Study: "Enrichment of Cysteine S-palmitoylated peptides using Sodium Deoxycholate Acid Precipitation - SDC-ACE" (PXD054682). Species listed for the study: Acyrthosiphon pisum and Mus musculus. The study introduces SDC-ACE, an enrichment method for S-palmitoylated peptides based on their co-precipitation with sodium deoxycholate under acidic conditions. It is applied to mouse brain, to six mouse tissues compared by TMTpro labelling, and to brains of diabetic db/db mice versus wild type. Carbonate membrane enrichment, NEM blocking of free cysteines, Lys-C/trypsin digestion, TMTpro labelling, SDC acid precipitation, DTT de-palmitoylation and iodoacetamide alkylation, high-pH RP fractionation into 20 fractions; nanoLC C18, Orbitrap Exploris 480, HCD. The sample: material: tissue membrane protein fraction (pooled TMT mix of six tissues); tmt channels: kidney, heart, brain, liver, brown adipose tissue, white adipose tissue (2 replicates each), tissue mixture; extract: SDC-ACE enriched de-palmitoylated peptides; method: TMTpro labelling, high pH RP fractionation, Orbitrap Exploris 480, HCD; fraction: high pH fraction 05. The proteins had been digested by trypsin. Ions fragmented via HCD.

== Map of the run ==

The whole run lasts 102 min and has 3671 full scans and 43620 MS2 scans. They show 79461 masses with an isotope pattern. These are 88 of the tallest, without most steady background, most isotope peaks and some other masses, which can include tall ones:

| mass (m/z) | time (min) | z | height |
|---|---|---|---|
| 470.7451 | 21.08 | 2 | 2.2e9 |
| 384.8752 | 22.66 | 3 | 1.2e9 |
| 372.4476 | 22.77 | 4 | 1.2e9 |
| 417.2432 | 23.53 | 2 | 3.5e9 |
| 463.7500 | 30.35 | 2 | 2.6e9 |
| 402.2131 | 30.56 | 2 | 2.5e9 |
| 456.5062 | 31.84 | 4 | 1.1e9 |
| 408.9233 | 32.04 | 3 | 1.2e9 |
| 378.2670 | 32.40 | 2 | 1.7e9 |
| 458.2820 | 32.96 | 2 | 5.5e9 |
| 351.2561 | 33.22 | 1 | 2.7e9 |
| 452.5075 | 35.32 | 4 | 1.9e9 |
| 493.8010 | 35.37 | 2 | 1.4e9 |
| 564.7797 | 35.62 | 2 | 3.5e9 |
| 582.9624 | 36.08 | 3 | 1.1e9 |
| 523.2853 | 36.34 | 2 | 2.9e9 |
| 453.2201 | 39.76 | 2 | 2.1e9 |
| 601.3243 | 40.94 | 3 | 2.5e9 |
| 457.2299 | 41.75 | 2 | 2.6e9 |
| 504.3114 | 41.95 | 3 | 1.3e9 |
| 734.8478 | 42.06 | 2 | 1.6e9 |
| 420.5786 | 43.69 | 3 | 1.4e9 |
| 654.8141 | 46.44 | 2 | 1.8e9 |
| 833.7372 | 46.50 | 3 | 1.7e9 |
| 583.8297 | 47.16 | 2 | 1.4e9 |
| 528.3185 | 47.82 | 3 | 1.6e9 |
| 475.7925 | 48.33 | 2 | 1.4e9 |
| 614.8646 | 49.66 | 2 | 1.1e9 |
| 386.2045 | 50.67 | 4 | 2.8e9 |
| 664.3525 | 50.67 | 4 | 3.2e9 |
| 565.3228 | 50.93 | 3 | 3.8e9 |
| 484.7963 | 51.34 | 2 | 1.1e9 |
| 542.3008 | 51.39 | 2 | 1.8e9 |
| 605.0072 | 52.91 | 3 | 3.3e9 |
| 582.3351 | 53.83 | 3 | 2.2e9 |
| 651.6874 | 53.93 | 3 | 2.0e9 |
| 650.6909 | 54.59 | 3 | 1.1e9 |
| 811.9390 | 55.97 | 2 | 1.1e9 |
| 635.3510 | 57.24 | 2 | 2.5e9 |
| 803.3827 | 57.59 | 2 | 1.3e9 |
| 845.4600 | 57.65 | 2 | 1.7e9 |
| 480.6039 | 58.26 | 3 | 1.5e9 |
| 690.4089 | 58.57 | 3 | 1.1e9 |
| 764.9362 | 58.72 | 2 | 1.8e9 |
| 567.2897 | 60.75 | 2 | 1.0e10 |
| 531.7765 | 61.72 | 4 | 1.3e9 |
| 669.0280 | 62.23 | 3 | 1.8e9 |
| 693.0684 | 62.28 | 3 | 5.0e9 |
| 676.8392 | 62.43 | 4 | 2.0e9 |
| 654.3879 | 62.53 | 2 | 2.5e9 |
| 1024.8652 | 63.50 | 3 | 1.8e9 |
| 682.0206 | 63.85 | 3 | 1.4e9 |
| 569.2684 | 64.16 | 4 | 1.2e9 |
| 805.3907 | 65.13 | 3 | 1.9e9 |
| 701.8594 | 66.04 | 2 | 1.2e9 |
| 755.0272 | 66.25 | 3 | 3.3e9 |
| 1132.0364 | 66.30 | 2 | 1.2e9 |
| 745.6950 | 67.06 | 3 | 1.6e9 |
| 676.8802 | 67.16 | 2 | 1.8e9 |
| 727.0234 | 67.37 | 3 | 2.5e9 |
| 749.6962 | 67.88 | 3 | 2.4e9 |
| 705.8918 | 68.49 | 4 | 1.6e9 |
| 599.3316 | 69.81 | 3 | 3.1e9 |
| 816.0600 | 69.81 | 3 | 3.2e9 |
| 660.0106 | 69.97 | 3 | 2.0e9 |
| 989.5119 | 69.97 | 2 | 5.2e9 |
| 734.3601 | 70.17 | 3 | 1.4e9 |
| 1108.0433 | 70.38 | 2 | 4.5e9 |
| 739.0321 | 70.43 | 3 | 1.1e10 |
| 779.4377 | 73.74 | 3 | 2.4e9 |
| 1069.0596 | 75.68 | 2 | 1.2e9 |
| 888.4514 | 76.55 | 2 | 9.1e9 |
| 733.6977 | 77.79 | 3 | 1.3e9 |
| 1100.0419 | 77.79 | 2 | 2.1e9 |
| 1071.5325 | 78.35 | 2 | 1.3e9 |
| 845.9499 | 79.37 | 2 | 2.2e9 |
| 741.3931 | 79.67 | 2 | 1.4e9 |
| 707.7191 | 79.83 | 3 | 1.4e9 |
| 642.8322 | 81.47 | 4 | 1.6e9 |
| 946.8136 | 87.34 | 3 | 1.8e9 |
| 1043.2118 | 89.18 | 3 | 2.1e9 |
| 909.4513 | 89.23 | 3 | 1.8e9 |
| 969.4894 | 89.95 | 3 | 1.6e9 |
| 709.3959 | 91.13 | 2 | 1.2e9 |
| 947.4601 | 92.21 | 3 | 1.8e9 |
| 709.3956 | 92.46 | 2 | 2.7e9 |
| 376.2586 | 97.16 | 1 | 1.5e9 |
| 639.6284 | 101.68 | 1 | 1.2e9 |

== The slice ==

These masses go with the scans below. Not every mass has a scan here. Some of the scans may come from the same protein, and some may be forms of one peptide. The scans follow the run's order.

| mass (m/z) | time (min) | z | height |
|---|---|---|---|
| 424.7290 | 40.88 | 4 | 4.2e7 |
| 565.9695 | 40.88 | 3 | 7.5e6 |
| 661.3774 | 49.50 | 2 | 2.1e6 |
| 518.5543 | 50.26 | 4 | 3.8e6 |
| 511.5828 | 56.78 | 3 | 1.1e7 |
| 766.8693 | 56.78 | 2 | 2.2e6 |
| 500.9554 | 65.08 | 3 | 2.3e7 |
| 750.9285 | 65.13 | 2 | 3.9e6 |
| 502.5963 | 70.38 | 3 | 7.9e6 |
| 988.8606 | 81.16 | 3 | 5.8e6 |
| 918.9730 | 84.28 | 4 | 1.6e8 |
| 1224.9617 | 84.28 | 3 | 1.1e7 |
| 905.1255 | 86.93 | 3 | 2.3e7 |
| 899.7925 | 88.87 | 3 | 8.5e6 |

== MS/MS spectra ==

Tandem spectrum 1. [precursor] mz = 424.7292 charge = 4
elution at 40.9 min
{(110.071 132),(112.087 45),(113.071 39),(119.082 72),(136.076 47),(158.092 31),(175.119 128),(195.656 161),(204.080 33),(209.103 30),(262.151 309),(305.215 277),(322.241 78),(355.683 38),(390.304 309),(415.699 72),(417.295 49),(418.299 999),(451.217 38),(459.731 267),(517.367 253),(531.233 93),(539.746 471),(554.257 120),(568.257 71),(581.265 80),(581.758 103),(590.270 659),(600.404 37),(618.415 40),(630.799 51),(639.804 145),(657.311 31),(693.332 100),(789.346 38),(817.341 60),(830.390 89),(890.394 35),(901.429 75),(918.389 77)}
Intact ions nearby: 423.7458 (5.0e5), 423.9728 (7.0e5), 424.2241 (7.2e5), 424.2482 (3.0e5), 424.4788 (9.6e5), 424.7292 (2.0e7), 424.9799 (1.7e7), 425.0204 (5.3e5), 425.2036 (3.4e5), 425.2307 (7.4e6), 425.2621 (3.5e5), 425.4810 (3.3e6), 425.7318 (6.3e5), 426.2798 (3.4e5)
Sequence: [TMTpro]-IVTC[Carbamidomethyl]AHRYESR, almost certain, 99%
Protein: Integrin alpha-7 (Itga7, Q61738)
Ion assignments:
m/z 110.071: Imm-H
m/z 112.087: Imm-R-NH3
m/z 136.076: Imm-Y
m/z 158.092: y1-NH3
m/z 175.119: y1
m/z 209.103: int AH
m/z 262.151: y2
m/z 305.215: whole tag
m/z 355.683: y5++
m/z 390.304: a1
m/z 415.699: y6-NH3++
m/z 418.299: b1
m/z 451.217: y7-NH3++
m/z 459.731: y7++
m/z 517.367: b2
m/z 531.233: y8-NH3++
m/z 539.746: y8++
m/z 554.257: y4
m/z 581.265: y9-H2O++
m/z 581.758: y9-NH3++
m/z 590.270: y9++
m/z 600.404: b3-H2O
m/z 618.415: b3
m/z 630.799: y10-H2O++
m/z 639.804: y10++
m/z 693.332: y5-NH3
m/z 830.390: y6-NH3
m/z 901.429: y7-NH3

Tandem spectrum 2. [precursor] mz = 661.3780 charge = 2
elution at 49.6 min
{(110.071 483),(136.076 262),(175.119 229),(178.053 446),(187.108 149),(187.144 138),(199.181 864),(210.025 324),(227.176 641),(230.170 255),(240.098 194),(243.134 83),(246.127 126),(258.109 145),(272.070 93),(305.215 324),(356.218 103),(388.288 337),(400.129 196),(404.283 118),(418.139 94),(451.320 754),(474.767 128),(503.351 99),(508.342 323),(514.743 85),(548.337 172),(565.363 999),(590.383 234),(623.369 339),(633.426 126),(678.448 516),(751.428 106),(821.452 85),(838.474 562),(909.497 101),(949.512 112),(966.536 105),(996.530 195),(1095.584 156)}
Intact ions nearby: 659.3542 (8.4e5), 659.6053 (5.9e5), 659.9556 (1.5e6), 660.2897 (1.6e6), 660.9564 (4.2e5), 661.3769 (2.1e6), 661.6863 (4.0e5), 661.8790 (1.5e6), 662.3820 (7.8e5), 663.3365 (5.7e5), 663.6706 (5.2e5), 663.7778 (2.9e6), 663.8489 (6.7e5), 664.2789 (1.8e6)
Sequence: IIEQC[Carbamidomethyl]LNK[TMTpro], almost certain, 99%
Protein: NADH dehydrogenase [ubiquinone] iron-sulfur protein 2, mitochondrial (Ndufs2, Q91WD5)
Ion assignments:
m/z 199.181: a2
m/z 227.176: b2
m/z 240.098: int EQ-H2O
m/z 243.134: int IE
m/z 258.109: int EQ
m/z 305.215: whole tag
m/z 356.218: b3
m/z 400.129: int EQC[Carbamidomethyl]-H2O
m/z 418.139: int EQC[Carbamidomethyl]
m/z 451.320: y1
m/z 548.337: y2-NH3
m/z 565.363: y2
m/z 678.448: y3
m/z 821.452: y4-NH3
m/z 838.474: y4
m/z 949.512: y5-NH3
m/z 966.536: y5
m/z 1095.584: y6

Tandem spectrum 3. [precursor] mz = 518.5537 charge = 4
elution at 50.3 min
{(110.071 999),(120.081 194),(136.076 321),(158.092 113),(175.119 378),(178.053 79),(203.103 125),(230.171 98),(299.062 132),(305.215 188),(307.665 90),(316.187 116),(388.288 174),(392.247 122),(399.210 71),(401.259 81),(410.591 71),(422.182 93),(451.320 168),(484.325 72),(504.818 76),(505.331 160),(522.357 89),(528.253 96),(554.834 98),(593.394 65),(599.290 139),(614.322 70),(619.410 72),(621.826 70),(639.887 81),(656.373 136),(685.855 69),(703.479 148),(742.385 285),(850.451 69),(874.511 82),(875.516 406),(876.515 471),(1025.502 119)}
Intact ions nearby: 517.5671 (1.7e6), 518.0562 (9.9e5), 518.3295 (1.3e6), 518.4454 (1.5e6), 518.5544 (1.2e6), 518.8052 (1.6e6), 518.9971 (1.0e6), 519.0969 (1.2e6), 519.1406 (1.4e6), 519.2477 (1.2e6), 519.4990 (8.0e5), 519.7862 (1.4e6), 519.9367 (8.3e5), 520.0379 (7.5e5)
Sequence: [TMTpro]-GK[TMTpro]EGQLGHGDVLPR, highly likely, 90%
Protein: Alsin (Als2, Q920R0)
Ion assignments:
m/z 110.071: Imm-H
m/z 158.092: y1-NH3
m/z 175.119: y1
m/z 305.215: whole tag
m/z 484.325: y4
m/z 554.834: b5++
m/z 639.887: b7++
m/z 656.373: y6
m/z 850.451: y8

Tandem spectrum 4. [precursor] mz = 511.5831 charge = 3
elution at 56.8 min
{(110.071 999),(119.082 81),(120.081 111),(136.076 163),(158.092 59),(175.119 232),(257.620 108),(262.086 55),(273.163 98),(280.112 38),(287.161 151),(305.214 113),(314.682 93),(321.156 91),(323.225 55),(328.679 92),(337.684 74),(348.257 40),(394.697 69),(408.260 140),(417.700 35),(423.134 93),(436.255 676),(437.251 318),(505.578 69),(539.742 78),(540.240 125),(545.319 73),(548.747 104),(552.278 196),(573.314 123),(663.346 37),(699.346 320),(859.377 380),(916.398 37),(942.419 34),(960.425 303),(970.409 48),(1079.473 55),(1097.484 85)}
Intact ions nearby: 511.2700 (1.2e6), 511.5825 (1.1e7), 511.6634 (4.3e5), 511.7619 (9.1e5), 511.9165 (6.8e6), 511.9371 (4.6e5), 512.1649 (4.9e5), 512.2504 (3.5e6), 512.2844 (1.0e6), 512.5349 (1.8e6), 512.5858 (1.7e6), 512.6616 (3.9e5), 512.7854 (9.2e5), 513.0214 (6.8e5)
Sequence: [TMTpro]-MHTC[Carbamidomethyl]FDVYR, almost certain, 99%
Protein: Exostosin-2 (Ext2, P70428)
Ion assignments:
m/z 110.071: Imm-H
m/z 120.081: Imm-F
m/z 136.076: Imm-Y
m/z 158.092: y1-NH3
m/z 175.119: y1
m/z 262.086: int TC[Carbamidomethyl]
m/z 287.161: b2++
m/z 305.214: whole tag
m/z 321.156: y2-NH3
m/z 328.679: b3-H2O++
m/z 337.684: b3++
m/z 408.260: a1
m/z 417.700: b4++
m/z 423.134: int C[Carbamidomethyl]FD
m/z 436.255: b1
m/z 437.251: y3
m/z 505.578: prec-H2O+++
m/z 539.742: b6-H2O++
m/z 540.240: y8-H2O++
m/z 545.319: a2
m/z 548.747: b6++
m/z 552.278: y4
m/z 573.314: b2
m/z 699.346: y5
m/z 859.377: y6
m/z 942.419: y7-H2O
m/z 960.425: y7
m/z 1079.473: y8-H2O
m/z 1097.484: y8

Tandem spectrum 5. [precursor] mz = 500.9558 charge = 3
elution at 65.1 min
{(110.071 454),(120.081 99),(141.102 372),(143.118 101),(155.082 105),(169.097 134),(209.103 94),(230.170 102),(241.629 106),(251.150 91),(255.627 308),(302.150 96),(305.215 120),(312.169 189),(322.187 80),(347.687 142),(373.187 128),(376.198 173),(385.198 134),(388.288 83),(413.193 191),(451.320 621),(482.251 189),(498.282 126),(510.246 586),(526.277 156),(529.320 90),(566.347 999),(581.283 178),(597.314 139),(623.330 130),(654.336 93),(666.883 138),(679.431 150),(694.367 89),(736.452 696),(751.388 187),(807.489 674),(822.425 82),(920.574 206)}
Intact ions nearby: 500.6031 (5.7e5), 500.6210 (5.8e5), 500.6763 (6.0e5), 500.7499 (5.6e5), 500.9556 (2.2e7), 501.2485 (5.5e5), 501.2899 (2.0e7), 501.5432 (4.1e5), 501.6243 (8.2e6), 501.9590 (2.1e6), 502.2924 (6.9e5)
Sequence: APGFAHLAGLDK[TMTpro], almost certain, 99%
Protein: NADH dehydrogenase [ubiquinone] iron-sulfur protein 2, mitochondrial (Ndufs2, Q91WD5)
Ion assignments:
m/z 110.071: Imm-H
m/z 120.081: Imm-F
m/z 141.102: a2
m/z 155.082: int PG
m/z 169.097: b2
m/z 209.103: int AH
m/z 251.150: int HL
m/z 302.150: int PGF
m/z 305.215: whole tag
m/z 322.187: int AHL
m/z 347.687: b7++
m/z 373.187: b4
m/z 413.193: int GFAH
m/z 451.320: y1
m/z 510.246: int PGFAH
m/z 529.320: y7++
m/z 566.347: y2
m/z 581.283: b6
m/z 623.330: int PGFAHL
m/z 666.883: y10++
m/z 679.431: y3
m/z 694.367: b7
m/z 736.452: y4
m/z 807.489: y5
m/z 822.425: b9
m/z 920.574: y6

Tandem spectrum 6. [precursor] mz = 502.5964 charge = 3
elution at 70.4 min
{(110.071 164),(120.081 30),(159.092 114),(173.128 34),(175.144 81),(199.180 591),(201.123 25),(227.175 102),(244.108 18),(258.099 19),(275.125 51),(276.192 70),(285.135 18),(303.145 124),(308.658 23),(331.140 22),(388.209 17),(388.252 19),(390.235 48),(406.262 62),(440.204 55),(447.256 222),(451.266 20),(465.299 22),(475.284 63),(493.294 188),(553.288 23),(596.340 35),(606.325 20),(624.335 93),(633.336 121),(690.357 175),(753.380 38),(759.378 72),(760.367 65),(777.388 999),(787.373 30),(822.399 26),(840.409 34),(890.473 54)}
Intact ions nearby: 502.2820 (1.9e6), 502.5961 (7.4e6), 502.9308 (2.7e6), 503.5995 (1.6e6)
Sequence: [TMTpro]-TSMESLIHHF, almost certain, 99%
Protein: NADH dehydrogenase [ubiquinone] iron-sulfur protein 2, mitochondrial (Ndufs2, Q91WD5)
Ion assignments:
m/z 110.071: Imm-H
m/z 120.081: Imm-F
m/z 285.135: y2-H2O
m/z 303.145: y2
m/z 388.209: int IHH
m/z 406.262: b1
m/z 440.204: y3
m/z 451.266: int SLIH
m/z 465.299: a2
m/z 475.284: b2-H2O
m/z 493.294: b2
m/z 553.288: y4
m/z 596.340: a3
m/z 606.325: b3-H2O
m/z 624.335: b3
m/z 753.380: b4
m/z 822.399: b5-H2O
m/z 840.409: b5

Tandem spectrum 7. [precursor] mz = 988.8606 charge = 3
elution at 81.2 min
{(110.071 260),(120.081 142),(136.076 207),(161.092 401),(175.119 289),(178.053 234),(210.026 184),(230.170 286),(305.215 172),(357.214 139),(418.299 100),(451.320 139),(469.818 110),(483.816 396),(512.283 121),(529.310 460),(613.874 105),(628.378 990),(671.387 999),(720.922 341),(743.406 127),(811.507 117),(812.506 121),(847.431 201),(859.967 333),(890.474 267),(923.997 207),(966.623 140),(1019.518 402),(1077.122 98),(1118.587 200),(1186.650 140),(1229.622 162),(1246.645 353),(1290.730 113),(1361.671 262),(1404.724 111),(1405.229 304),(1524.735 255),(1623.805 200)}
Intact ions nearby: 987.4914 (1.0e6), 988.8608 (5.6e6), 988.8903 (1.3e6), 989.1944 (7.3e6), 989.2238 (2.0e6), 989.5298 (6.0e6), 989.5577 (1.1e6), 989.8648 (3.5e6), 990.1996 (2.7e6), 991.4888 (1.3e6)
Sequence: [TMTpro]-K[TMTpro]TQPYDVYDQVEFDVPIGSR, almost certain, 99%
Protein: NADH dehydrogenase [ubiquinone] iron-sulfur protein 2, mitochondrial (Ndufs2, Q91WD5)
Ion assignments:
m/z 120.081: Imm-F
m/z 136.076: Imm-Y
m/z 175.119: y1
m/z 305.215: whole tag
m/z 483.816: b3++
m/z 512.283: y5-NH3
m/z 529.310: y5
m/z 613.874: b5++
m/z 628.378: y6
m/z 671.387: b6++
m/z 720.922: b7++
m/z 743.406: y7
m/z 859.967: b9++
m/z 890.474: y8
m/z 923.997: b10++
m/z 966.623: b3
m/z 1019.518: y9
m/z 1118.587: y10
m/z 1229.622: y11-NH3
m/z 1246.645: y11
m/z 1361.671: y12
m/z 1524.735: y13
m/z 1623.805: y14

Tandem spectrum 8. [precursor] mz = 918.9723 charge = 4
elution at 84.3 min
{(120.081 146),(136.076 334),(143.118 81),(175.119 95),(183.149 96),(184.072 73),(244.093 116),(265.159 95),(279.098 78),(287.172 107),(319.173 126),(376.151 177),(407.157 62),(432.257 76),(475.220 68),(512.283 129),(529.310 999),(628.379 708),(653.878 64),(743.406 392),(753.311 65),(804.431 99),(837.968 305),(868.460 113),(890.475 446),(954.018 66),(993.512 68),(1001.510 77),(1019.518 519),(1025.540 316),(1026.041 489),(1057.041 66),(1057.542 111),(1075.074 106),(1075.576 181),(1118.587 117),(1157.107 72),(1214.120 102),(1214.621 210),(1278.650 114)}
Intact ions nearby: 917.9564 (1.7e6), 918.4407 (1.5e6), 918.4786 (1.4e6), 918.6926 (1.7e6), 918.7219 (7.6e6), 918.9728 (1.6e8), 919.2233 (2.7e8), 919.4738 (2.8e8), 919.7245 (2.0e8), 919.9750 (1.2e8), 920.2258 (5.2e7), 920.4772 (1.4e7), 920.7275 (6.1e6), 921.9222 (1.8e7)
Relative to scan 7, this peptide measures about 708.30 Da heavier. Shared peaks include that scan's y1, y5, y6, y7, y8, y9 and y10. Shifted by that mass, divided by the ion's charge: that scan's b3++ to 837.968 (b12++ here), b6++ to 1025.540 (b15++ here), b7++ to 1075.074 (b16++ here), b9++ to 1214.120 (b18++ here).
Sequence: GSGIQWDLRK[TMTpro]TQPYDVYDQVEFDVPIGSR, highly likely, 90%
Protein: NADH dehydrogenase [ubiquinone] iron-sulfur protein 2, mitochondrial (Ndufs2, Q91WD5)
Ion assignments:
m/z 120.081: Imm-F
m/z 136.076: Imm-Y
m/z 175.119: y1
m/z 184.072: b3-H2O
m/z 244.093: int DQ
m/z 265.159: y5++
m/z 279.098: int YD
m/z 319.173: y3
m/z 376.151: int PYD
m/z 407.157: int YDQ
m/z 432.257: y4
m/z 475.220: int PYDV
m/z 512.283: y5-NH3
m/z 529.310: y5
m/z 628.379: y6
m/z 743.406: y7
m/z 753.311: int PYDVYD
m/z 837.968: b12++
m/z 890.475: y8
m/z 1001.510: y9-H2O
m/z 1019.518: y9
m/z 1025.540: b15++
m/z 1026.041: b15++ 13C
m/z 1075.074: b16++
m/z 1075.576: b16++ 13C
m/z 1118.587: y10
m/z 1214.120: b18++
m/z 1214.621: b18++ 13C

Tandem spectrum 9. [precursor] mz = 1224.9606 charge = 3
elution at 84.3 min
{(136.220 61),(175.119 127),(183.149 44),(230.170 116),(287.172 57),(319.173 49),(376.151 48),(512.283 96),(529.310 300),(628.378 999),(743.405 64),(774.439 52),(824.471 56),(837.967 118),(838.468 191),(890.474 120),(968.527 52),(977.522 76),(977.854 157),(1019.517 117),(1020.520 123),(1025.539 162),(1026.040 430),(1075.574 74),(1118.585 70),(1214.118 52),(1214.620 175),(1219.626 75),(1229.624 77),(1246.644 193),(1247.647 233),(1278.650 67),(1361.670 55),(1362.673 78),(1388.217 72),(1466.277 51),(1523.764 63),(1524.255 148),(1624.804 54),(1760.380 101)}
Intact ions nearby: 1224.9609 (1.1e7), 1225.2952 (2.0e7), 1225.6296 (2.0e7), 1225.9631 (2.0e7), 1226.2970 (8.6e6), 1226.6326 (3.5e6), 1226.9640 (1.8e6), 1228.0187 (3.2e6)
Same neutral mass as scan 8, at another charge and at about the same time. The peaks in common include scan 8's y1, y3, y5, y6, y7, y8, y9 and y10.
Sequence: GSGIQWDLRK[TMTpro]TQPYDVYDQVEFDVPIGSR, highly likely, 90%
Protein: NADH dehydrogenase [ubiquinone] iron-sulfur protein 2, mitochondrial (Ndufs2, Q91WD5)
Ion assignments:
m/z 175.119: y1
m/z 319.173: y3
m/z 376.151: int PYD
m/z 512.283: y5-NH3
m/z 529.310: y5
m/z 628.378: y6
m/z 743.405: y7
m/z 837.967: b12++
m/z 838.468: b12++ 13C
m/z 890.474: y8
m/z 1019.517: y9
m/z 1020.520: y9 13C
m/z 1025.539: b15++
m/z 1118.585: y10
m/z 1214.118: b18++
m/z 1229.624: y11-NH3
m/z 1246.644: y11
m/z 1247.647: y11 13C
m/z 1361.670: y12
m/z 1362.673: y12 13C

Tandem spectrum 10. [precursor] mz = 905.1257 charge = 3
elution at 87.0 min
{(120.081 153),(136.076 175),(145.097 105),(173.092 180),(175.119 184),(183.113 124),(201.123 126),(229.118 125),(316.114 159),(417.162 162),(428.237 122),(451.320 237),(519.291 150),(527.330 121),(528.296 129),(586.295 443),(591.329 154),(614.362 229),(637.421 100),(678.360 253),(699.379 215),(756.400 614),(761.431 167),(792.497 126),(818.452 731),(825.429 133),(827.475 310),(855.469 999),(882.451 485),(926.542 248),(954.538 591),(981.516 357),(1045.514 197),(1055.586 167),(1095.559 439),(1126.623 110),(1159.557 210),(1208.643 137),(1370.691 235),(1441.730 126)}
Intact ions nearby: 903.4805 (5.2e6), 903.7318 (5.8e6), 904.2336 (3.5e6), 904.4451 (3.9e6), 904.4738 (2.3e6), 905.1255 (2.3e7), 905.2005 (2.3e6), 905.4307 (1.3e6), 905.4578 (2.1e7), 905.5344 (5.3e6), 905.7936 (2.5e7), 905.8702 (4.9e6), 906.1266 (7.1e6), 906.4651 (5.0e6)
Sequence: NRTVDIGVVTAEDALNYGFSGVM[Oxidation]LR, almost certain, 99%
Protein: NADH dehydrogenase [ubiquinone] iron-sulfur protein 2, mitochondrial (Ndufs2, Q91WD5)
Ion assignments:
m/z 120.081: Imm-F
m/z 136.076: Imm-Y
m/z 145.097: int TA-CO
m/z 173.092: int TA
m/z 175.119: y1
m/z 183.113: int TV-H2O
m/z 201.123: int TV
m/z 229.118: int DI
m/z 316.114: int AED
m/z 417.162: int TAED
m/z 428.237: b8++
m/z 519.291: b10-H2O++
m/z 527.330: y5-CH4SO
m/z 528.296: b10++
m/z 586.295: b5
m/z 591.329: y5
m/z 614.362: y6-CH4SO
m/z 678.360: y6
m/z 699.379: b6
m/z 756.400: b7
m/z 761.431: y7-CH4SO
m/z 818.452: y8-CH4SO
m/z 825.429: y7
m/z 827.475: a8
m/z 855.469: b8
m/z 882.451: y8
m/z 926.542: a9
m/z 954.538: b9
m/z 981.516: y9-CH4SO
m/z 1045.514: y9
m/z 1055.586: b10
m/z 1095.559: y10-CH4SO
m/z 1126.623: b11
m/z 1159.557: y10
m/z 1208.643: y11-CH4SO
m/z 1370.691: b13
m/z 1441.730: b14

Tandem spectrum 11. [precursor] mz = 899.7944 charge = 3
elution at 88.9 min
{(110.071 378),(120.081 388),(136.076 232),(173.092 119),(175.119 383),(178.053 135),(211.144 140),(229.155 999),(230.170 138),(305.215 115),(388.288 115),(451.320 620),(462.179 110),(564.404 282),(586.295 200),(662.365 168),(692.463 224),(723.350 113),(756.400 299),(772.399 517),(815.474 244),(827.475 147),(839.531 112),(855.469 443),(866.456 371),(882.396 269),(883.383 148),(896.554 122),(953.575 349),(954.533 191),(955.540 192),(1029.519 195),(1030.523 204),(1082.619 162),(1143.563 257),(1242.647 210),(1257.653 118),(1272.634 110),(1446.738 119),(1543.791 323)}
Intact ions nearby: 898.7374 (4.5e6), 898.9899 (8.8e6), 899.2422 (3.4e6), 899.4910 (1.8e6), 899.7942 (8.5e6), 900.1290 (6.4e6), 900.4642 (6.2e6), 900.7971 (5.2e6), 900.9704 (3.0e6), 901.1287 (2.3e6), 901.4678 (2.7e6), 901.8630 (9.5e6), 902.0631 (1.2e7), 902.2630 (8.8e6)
Compared with scan 10, the neutral mass is about 15.99 Da lighter. The peaks in common include scan 10's b5, b7, b8, b9 and y1. Moved by the same mass: that scan's y6 to 662.365, y8 to 866.456, y9 to 1029.519, y10 to 1143.563.
Sequence: NRTVDIGVVTAEDALNYGFSGVMLR, highly likely, 90%
Protein: NADH dehydrogenase [ubiquinone] iron-sulfur protein 2, mitochondrial (Ndufs2, Q91WD5)
Ion assignments:
m/z 120.081: Imm-F
m/z 136.076: Imm-Y
m/z 175.119: y1
m/z 586.295: b5
m/z 662.365: y6
m/z 756.400: b7
m/z 827.475: a8
m/z 855.469: b8
m/z 866.456: y8
m/z 954.533: b9
m/z 955.540: b9 13C
m/z 1029.519: y9
m/z 1030.523: y9 13C
m/z 1143.563: y10

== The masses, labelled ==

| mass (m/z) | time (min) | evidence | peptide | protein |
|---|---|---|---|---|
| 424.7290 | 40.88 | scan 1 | [TMTpro]-IVTC[Carbamidomethyl]AHRYESR | Itga7 |
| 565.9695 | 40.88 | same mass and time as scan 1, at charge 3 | [TMTpro]-IVTC[Carbamidomethyl]AHRYESR | Itga7 |
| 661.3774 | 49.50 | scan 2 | IIEQC[Carbamidomethyl]LNK[TMTpro] | Ndufs2 |
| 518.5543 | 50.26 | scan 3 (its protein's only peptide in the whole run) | [TMTpro]-GK[TMTpro]EGQLGHGDVLPR | Als2 (rests on one peptide) |
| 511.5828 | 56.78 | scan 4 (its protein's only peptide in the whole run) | [TMTpro]-MHTC[Carbamidomethyl]FDVYR | Ext2 (rests on one peptide) |
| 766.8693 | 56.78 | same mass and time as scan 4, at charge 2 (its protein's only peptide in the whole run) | [TMTpro]-MHTC[Carbamidomethyl]FDVYR | Ext2 (rests on one peptide) |
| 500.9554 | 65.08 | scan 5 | APGFAHLAGLDK[TMTpro] | Ndufs2 |
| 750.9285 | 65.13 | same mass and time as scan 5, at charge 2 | APGFAHLAGLDK[TMTpro] | Ndufs2 |
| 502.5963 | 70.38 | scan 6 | [TMTpro]-TSMESLIHHF | Ndufs2 |
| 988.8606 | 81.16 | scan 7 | [TMTpro]-K[TMTpro]TQPYDVYDQVEFDVPIGSR | Ndufs2 |
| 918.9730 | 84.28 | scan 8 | GSGIQWDLRK[TMTpro]TQPYDVYDQVEFDVPIGSR | Ndufs2 |
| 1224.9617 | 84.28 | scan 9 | GSGIQWDLRK[TMTpro]TQPYDVYDQVEFDVPIGSR | Ndufs2 |
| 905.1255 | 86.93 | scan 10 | NRTVDIGVVTAEDALNYGFSGVM[Oxidation]LR | Ndufs2 |
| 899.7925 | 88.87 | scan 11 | NRTVDIGVVTAEDALNYGFSGVMLR | Ndufs2 |

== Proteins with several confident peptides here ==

- Scans 2, 5, 6, 7, 8, 9, 10 and 11: 6 peptides of NADH dehydrogenase [ubiquinone] iron-sulfur protein 2, mitochondrial (Ndufs2, Q91WD5). These scans cover residues 270-323, 343-350, 373-382 and 426-437 of its 463 residues.